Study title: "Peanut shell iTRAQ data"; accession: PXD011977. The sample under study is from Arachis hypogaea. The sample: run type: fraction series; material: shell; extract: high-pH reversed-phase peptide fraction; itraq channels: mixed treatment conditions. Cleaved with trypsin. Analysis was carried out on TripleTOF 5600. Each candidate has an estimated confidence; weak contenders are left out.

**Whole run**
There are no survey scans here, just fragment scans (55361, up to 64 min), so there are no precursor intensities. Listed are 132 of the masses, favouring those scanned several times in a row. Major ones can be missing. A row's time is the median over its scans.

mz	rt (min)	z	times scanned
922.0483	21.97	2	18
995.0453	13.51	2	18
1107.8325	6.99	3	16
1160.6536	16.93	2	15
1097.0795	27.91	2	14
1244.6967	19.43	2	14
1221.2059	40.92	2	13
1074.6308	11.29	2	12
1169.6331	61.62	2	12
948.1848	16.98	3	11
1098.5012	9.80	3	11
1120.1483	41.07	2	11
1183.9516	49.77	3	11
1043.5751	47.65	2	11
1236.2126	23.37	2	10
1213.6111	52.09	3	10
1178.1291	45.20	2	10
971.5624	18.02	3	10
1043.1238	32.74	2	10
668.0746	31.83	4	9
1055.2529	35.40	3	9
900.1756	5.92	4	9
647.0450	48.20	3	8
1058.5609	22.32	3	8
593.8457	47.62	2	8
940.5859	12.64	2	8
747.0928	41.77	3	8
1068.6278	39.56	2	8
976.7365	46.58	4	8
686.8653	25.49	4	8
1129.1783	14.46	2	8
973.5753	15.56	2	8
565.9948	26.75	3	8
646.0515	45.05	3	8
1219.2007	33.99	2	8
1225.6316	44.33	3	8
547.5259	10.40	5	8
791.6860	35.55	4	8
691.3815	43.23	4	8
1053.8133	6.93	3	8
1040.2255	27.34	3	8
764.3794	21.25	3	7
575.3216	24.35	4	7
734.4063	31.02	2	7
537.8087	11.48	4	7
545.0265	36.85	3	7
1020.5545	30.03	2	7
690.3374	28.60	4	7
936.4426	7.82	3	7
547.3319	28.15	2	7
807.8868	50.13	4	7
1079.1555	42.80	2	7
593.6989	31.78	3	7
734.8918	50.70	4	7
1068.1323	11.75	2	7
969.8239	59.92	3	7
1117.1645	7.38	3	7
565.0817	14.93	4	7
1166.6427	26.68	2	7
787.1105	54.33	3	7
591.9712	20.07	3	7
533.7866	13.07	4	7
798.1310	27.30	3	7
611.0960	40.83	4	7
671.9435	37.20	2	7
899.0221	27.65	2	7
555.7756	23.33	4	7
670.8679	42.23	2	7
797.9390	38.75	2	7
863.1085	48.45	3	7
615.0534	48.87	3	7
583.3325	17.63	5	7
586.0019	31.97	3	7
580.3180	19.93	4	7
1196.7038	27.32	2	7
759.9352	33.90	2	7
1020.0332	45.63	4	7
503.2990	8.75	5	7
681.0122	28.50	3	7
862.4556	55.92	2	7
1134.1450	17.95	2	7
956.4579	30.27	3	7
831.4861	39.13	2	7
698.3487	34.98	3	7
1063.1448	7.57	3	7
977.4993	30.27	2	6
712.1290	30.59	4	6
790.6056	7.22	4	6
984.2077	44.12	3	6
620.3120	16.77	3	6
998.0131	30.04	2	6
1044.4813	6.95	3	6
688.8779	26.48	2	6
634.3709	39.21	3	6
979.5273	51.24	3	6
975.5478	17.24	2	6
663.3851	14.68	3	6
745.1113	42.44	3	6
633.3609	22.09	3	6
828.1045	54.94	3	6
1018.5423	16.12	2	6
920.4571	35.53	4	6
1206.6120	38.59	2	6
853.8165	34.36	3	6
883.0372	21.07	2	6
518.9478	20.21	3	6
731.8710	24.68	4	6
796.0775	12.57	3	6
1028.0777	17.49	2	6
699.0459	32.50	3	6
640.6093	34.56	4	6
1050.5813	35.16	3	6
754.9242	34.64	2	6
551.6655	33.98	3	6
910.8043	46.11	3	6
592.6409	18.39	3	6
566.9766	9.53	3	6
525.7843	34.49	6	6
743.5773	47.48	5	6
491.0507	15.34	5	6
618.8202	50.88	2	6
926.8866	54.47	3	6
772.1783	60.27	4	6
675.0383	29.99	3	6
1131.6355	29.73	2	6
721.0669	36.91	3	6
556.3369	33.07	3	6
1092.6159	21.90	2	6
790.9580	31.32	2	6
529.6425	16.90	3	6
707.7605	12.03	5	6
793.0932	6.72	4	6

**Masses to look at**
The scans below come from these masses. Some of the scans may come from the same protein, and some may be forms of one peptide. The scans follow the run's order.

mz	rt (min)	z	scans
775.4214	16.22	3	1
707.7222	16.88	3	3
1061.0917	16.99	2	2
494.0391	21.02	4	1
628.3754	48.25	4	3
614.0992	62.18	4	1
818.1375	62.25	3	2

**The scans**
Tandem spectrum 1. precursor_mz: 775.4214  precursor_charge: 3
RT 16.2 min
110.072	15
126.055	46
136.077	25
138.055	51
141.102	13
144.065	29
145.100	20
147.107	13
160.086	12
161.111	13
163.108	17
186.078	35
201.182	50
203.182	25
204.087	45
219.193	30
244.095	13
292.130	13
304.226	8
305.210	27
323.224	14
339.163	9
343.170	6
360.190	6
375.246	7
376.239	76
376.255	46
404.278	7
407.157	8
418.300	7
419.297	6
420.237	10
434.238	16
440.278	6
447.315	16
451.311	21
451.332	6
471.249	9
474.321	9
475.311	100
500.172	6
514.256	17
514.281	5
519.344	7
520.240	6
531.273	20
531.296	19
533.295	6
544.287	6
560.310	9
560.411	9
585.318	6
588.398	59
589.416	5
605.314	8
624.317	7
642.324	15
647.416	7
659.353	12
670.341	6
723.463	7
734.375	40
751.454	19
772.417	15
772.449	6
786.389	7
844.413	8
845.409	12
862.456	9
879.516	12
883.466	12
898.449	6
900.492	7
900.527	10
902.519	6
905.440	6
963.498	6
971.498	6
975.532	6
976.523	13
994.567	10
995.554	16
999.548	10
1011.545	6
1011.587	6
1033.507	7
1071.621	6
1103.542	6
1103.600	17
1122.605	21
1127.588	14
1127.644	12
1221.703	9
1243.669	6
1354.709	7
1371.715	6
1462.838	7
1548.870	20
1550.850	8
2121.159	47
Peptide call: [iTRAQ8plex]-AVIYQDQVQIQPGTTR with O-linked sugar of composition HexNAc1 (+203.079 Da) (unlocalised) (0.90)
Protein: PB1 domain-containing protein (Ahy_B09g099902, A0A444XW58)
Peak assignments:
- imm Y, 136.077
- HexNAc fragment, 138.055
- HexNAc fragment, 144.065
- HexNAc-H2O, 186.078
- HexNAc, 204.087
- internal YQ, 292.130
- tag ion, 305.210
- y3-NH3, 360.190
- b1, 376.255
- internal YQD, 407.157
- y4, 434.238
- a2, 447.315
- b2, 475.311
- y5-NH3, 514.256
- internal IYQD, 520.240
- y5, 531.296
- a3, 560.411
- b3, 588.398
- y6-NH3, 642.324
- y6, 659.353
- b4, 751.454
- y7, 772.417
- b5, 879.516
- y8-NH3, 883.466
- y8, 900.492
- b6-H2O, 976.523
- b6, 994.567
- y9, 999.548
- b7, 1122.605
- b10, 1462.838
- Y0, 2121.159

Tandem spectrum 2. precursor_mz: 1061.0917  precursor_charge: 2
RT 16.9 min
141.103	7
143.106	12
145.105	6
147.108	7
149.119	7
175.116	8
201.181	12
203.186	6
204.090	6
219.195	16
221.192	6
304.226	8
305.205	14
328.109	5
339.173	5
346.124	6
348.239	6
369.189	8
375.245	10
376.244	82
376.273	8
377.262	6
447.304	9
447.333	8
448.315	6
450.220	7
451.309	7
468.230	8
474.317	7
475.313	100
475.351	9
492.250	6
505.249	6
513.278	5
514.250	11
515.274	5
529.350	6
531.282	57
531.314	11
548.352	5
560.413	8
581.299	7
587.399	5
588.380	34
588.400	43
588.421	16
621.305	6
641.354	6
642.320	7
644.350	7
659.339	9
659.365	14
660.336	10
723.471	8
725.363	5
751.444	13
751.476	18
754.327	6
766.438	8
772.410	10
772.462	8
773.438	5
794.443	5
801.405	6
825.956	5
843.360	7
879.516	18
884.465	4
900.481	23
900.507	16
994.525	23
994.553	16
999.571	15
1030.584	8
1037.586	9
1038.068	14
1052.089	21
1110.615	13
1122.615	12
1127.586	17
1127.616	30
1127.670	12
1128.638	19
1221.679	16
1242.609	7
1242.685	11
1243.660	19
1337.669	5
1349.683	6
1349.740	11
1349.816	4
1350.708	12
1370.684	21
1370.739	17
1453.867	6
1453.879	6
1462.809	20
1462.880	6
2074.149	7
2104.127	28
Peptide call: [iTRAQ8plex]-AVIYQDQVQIQPGTTR (0.99)
Protein: PB1 domain-containing protein (Ahy_B09g099902, A0A444XW58)
Peak assignments:
- y1, 175.116
- b1, 376.244
- b2, 475.313
- y5-H2O, 513.278
- y5-NH3, 514.250
- y5, 531.282
- a3, 560.413
- b3, 588.400
- y6-NH3, 642.320
- y6, 659.339
- b4, 751.476
- y7, 772.410
- b5, 879.516
- y8, 900.481
- b6, 994.553
- y9, 999.571
- precursor-H2O++, 1052.089
- b7, 1122.615
- y10, 1127.616
- b8, 1221.679
- y11, 1242.609
- b9, 1349.740
- y12, 1370.684
- b10, 1462.809

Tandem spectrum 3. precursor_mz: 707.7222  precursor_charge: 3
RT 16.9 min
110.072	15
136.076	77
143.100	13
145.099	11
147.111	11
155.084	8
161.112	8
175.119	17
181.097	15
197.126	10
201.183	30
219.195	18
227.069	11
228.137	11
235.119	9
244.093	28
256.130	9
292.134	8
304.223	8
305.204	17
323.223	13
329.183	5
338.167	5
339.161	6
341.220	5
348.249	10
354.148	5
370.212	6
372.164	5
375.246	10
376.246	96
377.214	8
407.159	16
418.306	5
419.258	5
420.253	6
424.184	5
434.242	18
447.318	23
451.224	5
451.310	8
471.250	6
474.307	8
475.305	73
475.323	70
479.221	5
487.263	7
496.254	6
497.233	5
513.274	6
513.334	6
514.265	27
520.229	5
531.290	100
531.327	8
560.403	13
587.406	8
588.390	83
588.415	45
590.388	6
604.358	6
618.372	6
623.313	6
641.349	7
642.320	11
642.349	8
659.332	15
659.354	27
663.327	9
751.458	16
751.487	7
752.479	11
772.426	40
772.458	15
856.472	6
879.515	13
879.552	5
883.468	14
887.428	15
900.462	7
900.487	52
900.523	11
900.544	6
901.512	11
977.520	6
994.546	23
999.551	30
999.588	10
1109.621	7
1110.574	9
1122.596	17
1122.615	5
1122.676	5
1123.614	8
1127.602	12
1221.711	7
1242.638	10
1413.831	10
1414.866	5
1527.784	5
The same neutral mass as scan 2, in a different charge state and at about the same time. Shared peaks include scan 2's b7, y1, y5, y6, y7, y8, y9 and y10.
Peptide call: [iTRAQ8plex]-AVIYQDQVQIQPGTTR (0.99)
Protein: PB1 domain-containing protein (Ahy_B09g099902, A0A444XW58)
Peak assignments:
- imm Y, 136.076
- y1, 175.119
- internal QD, 244.093
- internal PGT, 256.130
- a1, 348.249
- b1, 376.246
- y3, 377.214
- y4, 434.242
- a2, 447.318
- b2, 475.323
- y5-H2O, 513.274
- y5-NH3, 514.265
- y5, 531.290
- a3, 560.403
- y6-H2O, 641.349
- y6-NH3, 642.320
- y6, 659.354
- b4, 751.458
- y7, 772.426
- b5, 879.515
- y8-NH3, 883.468
- y8, 900.487
- b6-NH3, 977.520
- b6, 994.546
- y9, 999.551
- y10-H2O, 1109.621
- y10-NH3, 1110.574
- b7, 1122.615
- y10, 1127.602
- y11, 1242.638

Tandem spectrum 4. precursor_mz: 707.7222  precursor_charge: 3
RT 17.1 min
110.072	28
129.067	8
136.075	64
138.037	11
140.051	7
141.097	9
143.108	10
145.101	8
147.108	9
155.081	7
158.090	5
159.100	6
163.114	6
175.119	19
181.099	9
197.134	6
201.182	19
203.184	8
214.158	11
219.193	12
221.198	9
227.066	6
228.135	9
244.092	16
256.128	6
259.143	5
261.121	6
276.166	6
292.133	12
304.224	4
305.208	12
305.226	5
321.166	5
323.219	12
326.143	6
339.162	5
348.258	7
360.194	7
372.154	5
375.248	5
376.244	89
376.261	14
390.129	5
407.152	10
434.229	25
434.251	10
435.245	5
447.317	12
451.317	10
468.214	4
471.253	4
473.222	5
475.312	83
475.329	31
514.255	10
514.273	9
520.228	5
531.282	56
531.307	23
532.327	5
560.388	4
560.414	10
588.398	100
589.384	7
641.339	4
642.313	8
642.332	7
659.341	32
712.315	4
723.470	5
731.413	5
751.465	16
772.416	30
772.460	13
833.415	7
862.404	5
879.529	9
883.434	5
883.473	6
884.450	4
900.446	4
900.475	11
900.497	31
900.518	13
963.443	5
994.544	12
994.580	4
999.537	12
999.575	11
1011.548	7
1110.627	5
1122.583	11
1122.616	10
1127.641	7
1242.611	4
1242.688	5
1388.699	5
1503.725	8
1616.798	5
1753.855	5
The same precursor as scan 3 and at about the same time. The peaks in common include that scan's b5, b6, b7, y1, y5, y6, y7 and y8.
Peptide call: [iTRAQ8plex]-AVIYQDQVQIQPGTTR (0.99)
Protein: PB1 domain-containing protein (Ahy_B09g099902, A0A444XW58)
Peak assignments:
- imm Y, 136.075
- internal PG, 155.081
- y1-NH3, 158.090
- y1, 175.119
- internal QD, 244.092
- internal PGT, 256.128
- y2-NH3, 259.143
- y2, 276.166
- tag ion, 305.208
- y6-H2O++, 321.166
- a1, 348.258
- y3-NH3, 360.194
- b1, 376.244
- internal YQD, 407.152
- y4, 434.229
- a2, 447.317
- b2, 475.312
- y5-NH3, 514.255
- y5, 531.282
- a3, 560.414
- b3, 588.398
- y6-H2O, 641.339
- y6-NH3, 642.313
- y6, 659.341
- a4, 723.470
- b4, 751.465
- y7, 772.416
- b5, 879.529
- y8-NH3, 883.473
- y8, 900.497
- b6, 994.544
- y9, 999.575
- b7, 1122.616

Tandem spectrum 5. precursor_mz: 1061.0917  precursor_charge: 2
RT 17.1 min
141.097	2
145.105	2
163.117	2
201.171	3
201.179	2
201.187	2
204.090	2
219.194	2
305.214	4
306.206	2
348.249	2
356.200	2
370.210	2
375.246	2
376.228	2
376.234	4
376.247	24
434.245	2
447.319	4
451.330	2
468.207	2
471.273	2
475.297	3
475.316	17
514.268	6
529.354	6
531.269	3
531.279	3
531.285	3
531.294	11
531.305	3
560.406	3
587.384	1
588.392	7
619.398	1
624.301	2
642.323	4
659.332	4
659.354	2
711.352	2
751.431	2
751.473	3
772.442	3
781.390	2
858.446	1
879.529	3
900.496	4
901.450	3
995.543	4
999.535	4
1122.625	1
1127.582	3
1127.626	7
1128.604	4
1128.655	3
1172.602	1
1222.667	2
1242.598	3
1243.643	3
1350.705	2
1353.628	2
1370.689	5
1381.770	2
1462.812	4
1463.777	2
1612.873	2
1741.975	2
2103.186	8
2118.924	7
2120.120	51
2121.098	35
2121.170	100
The same precursor as scan 2 and at about the same time. Shared peaks include that scan's b5, b7, b10, y5, y6, y8, y10 and y12.
Peptide call: [iTRAQ8plex]-AVIYQDQVQIQPGTTR (0.99)
Protein: PB1 domain-containing protein (Ahy_B09g099902, A0A444XW58)
Peak assignments:
- tag ion, 305.214
- a1, 348.249
- internal QIQ, 370.210
- internal VIY, 376.228
- b1, 376.247
- y4, 434.245
- a2, 447.319
- b2, 475.316
- y5-NH3, 514.268
- y5, 531.285
- a3, 560.406
- b3, 588.392
- y6-NH3, 642.323
- y6, 659.354
- b4, 751.473
- y7, 772.442
- b5, 879.529
- y8, 900.496
- b7, 1122.625
- y10, 1127.626
- y12, 1370.689
- b10, 1462.812
- precursor, 2121.170

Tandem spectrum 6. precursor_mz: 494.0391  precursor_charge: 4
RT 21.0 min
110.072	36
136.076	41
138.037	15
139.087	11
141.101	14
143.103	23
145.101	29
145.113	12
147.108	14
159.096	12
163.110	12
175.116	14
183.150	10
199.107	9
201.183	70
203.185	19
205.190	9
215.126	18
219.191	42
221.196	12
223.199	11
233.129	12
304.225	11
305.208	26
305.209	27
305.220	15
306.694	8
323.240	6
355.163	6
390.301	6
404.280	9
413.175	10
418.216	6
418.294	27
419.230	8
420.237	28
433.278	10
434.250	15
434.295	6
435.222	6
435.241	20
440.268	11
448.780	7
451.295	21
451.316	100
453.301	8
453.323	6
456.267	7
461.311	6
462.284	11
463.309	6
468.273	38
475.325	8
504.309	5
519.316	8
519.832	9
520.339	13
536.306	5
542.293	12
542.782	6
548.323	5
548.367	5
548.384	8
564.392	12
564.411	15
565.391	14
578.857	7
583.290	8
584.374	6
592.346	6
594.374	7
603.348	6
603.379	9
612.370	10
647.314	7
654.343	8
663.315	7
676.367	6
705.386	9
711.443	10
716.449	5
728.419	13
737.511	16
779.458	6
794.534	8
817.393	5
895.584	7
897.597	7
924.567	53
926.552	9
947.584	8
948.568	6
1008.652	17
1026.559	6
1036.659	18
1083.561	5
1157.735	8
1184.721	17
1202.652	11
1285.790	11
Peptide call: [iTRAQ8plex]-LGHIDADGVVQLK[iTRAQ8plex] (0.99)
Protein: RNA helicase (Ahy_A03g013368, A0A445DVI1)
Peak assignments:
- imm H, 110.072
- b3++, 306.694
- a1, 390.301
- b1, 418.294
- y1-NH3, 434.295
- y1, 451.316
- b6++, 456.267
- b2, 475.325
- b8++, 542.293
- y2, 564.411
- a3, 584.374
- b3-H2O, 594.374
- b3, 612.370
- b11++, 705.386
- b7, 1026.559
- b8, 1083.561

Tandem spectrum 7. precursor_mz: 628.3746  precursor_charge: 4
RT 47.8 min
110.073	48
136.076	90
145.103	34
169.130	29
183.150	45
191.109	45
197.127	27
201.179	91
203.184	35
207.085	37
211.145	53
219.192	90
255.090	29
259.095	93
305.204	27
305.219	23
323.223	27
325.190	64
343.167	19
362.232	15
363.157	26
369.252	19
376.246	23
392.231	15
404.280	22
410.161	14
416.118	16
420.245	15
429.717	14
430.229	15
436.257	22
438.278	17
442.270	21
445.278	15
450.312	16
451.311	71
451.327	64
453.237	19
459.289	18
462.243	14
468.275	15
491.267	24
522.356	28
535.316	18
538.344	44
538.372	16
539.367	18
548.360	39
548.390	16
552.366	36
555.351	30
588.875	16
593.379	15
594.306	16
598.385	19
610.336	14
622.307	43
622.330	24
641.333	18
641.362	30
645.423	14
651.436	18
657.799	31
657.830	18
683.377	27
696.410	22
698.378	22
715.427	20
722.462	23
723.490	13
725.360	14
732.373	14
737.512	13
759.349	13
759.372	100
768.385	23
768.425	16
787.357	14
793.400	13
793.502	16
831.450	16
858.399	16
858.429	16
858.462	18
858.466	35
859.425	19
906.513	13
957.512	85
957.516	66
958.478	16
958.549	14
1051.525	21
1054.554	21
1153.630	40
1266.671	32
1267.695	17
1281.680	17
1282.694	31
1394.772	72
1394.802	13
Peptide call: [iTRAQ8plex]-GEMHVVPVQLPLIAALSK[iTRAQ8plex] (0.99)
Protein: RNA helicase (Ahy_A03g013368, A0A445DVI1)
Peak assignments:
- imm H, 110.073
- b1, 362.232
- b5++, 429.717
- y6-NH3++, 445.278
- y1, 451.311
- b2, 491.267
- internal PVQLP, 535.316
- y2, 538.344
- a3, 594.306
- b3, 622.307
- b9++, 641.362
- y3, 651.436
- y4, 722.462
- b4, 759.372
- y5, 793.502
- b5, 858.429
- b6, 957.512
- b7, 1054.554
- b8, 1153.630
- b9, 1281.680
- b10, 1394.772

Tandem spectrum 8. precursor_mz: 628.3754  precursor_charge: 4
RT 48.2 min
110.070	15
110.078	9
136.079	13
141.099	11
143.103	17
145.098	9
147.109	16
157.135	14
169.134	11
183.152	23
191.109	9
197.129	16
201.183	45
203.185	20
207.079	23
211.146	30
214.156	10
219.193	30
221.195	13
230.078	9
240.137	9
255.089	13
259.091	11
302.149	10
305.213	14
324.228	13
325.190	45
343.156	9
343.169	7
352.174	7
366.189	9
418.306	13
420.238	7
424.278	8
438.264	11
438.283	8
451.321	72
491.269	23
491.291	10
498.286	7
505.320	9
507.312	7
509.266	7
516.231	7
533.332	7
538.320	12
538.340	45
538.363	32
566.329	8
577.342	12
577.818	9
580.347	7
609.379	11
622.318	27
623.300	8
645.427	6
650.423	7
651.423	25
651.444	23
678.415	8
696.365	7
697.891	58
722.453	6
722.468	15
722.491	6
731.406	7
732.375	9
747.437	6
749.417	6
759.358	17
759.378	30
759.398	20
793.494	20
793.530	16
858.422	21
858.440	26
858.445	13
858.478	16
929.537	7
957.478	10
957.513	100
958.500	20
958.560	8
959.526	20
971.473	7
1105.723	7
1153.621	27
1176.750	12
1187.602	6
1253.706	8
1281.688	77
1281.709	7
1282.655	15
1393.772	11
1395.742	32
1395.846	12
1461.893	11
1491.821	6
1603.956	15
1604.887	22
Same precursor as scan 7 and at about the same time. Shared peaks include scan 7's b6, b8, b9, y1, y2, y3, y4 and y5.
Peptide call: [iTRAQ8plex]-GEMHVVPVQLPLIAALSK[iTRAQ8plex] (0.99)
Protein: RNA helicase (Ahy_A03g013368, A0A445DVI1)
Peak assignments:
- imm H, 110.070
- tag ion, 305.213
- internal LPL, 324.228
- y1, 451.321
- b2, 491.269
- y2, 538.340
- b3, 622.318
- y3, 651.444
- b10++, 697.891
- y4, 722.468
- b4, 759.378
- y5, 793.494
- b5, 858.445
- b6, 957.513
- b8, 1153.621
- b9, 1281.688
- b11, 1491.821
- b12, 1604.887

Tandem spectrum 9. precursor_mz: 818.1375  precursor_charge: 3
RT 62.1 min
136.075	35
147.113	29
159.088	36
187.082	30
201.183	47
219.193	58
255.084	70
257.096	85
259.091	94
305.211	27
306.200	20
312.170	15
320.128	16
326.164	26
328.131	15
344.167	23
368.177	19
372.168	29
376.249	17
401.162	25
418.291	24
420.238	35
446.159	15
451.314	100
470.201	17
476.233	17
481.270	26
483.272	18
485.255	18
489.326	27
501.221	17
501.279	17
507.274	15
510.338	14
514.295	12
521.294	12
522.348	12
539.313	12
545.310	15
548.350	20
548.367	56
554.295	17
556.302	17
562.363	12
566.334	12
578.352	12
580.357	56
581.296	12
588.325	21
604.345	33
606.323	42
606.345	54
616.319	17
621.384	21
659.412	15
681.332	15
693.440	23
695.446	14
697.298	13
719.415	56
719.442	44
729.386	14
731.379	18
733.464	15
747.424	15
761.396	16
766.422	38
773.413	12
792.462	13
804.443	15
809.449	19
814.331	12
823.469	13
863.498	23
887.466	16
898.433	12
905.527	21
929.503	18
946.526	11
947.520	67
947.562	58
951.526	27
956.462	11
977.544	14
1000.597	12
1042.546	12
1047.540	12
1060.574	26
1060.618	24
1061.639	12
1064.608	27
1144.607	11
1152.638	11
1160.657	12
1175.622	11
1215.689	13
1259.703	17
Peptide call: [iTRAQ8plex]-DSVIVELVTQIEELEK[iTRAQ8plex] (0.99)
Protein: RNA helicase (Ahy_A03g013368, A0A445DVI1)
Peak assignments:
- tag ion, 305.211
- b1, 420.238
- y1, 451.314
- internal IEEL, 485.255
- b2, 507.274
- a3, 578.352
- y2, 580.357
- b3-H2O, 588.325
- b3, 606.345
- y3, 693.440
- b4, 719.415
- y11-NH3++, 809.449
- b6-H2O, 929.503
- b6, 947.520
- y5, 951.526
- b7, 1060.618
- y6, 1064.608
- y7-NH3, 1175.622

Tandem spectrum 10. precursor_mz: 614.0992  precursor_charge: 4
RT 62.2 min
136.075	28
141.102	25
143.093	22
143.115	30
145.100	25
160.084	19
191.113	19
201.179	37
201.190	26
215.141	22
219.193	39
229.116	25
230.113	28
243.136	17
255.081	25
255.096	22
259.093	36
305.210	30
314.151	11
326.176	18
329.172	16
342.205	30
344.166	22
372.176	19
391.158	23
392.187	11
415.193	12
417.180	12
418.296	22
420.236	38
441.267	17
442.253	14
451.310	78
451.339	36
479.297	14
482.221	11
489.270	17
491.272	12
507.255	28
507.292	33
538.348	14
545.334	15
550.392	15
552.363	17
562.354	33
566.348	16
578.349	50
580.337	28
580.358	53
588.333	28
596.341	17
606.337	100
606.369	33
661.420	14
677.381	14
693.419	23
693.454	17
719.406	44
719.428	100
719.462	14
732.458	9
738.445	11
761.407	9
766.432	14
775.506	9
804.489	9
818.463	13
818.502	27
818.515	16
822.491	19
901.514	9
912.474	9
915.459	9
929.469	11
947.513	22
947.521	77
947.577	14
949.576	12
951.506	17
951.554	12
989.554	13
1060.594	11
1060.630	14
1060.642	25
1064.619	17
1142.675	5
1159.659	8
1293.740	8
Peptide call: [iTRAQ8plex]-DSVIVELVTQIEELEK[iTRAQ8plex] via the M+1 peak (0.85); [iTRAQ8plex]-DSVIVELVTQ[Deamidated]IEELEK[iTRAQ8plex] (0.10)
Deamidation and a 13C precursor both add about 1 Da.
Protein: RNA helicase (Ahy_A03g013368, A0A445DVI1)
Peak assignments (first sequence):
- internal IVE, 342.205
- internal IEE, 372.176
- b1, 420.236
- y1, 451.310
- b2-H2O, 489.270
- y2-H2O, 562.354
- a3, 578.349
- y2, 580.358
- b3-H2O, 588.333
- b3, 606.337
- y3, 693.454
- b4, 719.428
- y4-H2O, 804.489
- b5, 818.502
- y4, 822.491
- b6, 947.521
- b7, 1060.630
- y6, 1064.619
- y8, 1293.740

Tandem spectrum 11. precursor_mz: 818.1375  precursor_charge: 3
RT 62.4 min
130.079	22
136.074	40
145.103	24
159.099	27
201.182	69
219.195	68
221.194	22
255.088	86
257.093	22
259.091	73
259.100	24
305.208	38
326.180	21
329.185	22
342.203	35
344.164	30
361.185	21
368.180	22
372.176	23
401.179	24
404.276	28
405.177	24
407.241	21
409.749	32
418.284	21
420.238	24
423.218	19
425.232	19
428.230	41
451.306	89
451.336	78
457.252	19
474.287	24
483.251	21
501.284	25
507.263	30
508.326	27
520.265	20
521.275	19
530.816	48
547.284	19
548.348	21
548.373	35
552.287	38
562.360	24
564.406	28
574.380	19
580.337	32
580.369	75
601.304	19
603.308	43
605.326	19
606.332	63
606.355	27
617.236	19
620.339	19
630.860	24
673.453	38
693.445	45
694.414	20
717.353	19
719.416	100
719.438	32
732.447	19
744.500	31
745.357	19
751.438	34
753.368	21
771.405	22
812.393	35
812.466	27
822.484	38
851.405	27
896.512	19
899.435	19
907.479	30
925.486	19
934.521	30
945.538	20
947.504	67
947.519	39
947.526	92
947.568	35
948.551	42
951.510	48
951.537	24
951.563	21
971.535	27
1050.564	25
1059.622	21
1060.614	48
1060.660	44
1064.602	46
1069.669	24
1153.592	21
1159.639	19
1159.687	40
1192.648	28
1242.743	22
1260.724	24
Same precursor as scan 9 and at about the same time. The peaks in common include that scan's b3, b4, b6, b7, y2, y3, y5 and y6.
Peptide call: [iTRAQ8plex]-DSVIVELVTQIEELEK[iTRAQ8plex] (0.99)
Protein: RNA helicase (Ahy_A03g013368, A0A445DVI1)
Peak assignments:
- tag ion, 305.208
- internal IVE, 342.203
- internal IEE, 372.176
- b1, 420.238
- b2, 507.263
- y2-H2O, 562.360
- y2, 580.369
- b3, 606.332
- y3, 693.445
- b4, 719.416
- precursor-NH3+++, 812.466
- y4, 822.484
- y5-NH3, 934.521
- b6, 947.526
- y5, 951.537
- b7, 1060.614
- y6, 1064.602
- b8, 1159.687
- y7, 1192.648
- b9-H2O, 1242.743
- b9, 1260.724

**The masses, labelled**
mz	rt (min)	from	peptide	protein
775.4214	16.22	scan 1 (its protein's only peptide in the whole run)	[iTRAQ8plex]-AVIYQDQVQIQPGTTR and O-linked sugar of composition HexNAc1 (+203.079 Da), position not fixed by the fragments	PB1 domain-containing protein (A0A444XW58) (rests on one peptide)
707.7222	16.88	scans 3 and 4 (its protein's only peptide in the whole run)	[iTRAQ8plex]-AVIYQDQVQIQPGTTR	PB1 domain-containing protein (A0A444XW58) (rests on one peptide)
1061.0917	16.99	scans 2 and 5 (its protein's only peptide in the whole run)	[iTRAQ8plex]-AVIYQDQVQIQPGTTR	PB1 domain-containing protein (A0A444XW58) (rests on one peptide)
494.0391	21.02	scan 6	[iTRAQ8plex]-LGHIDADGVVQLK[iTRAQ8plex]	RNA helicase (A0A445DVI1)
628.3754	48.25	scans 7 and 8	[iTRAQ8plex]-GEMHVVPVQLPLIAALSK[iTRAQ8plex]	RNA helicase (A0A445DVI1)
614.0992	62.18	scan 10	[iTRAQ8plex]-DSVIVELVTQIEELEK[iTRAQ8plex] via the M+1 peak	RNA helicase (A0A445DVI1)
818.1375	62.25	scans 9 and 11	[iTRAQ8plex]-DSVIVELVTQIEELEK[iTRAQ8plex]	RNA helicase (A0A445DVI1)

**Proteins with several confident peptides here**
- Scans 6, 7, 8, 9, 10 and 11: 3 peptides of RNA helicase (Ahy_A03g013368, A0A445DVI1). These scans cover residues 673-690, 736-751 and 809-821 of its 991 residues.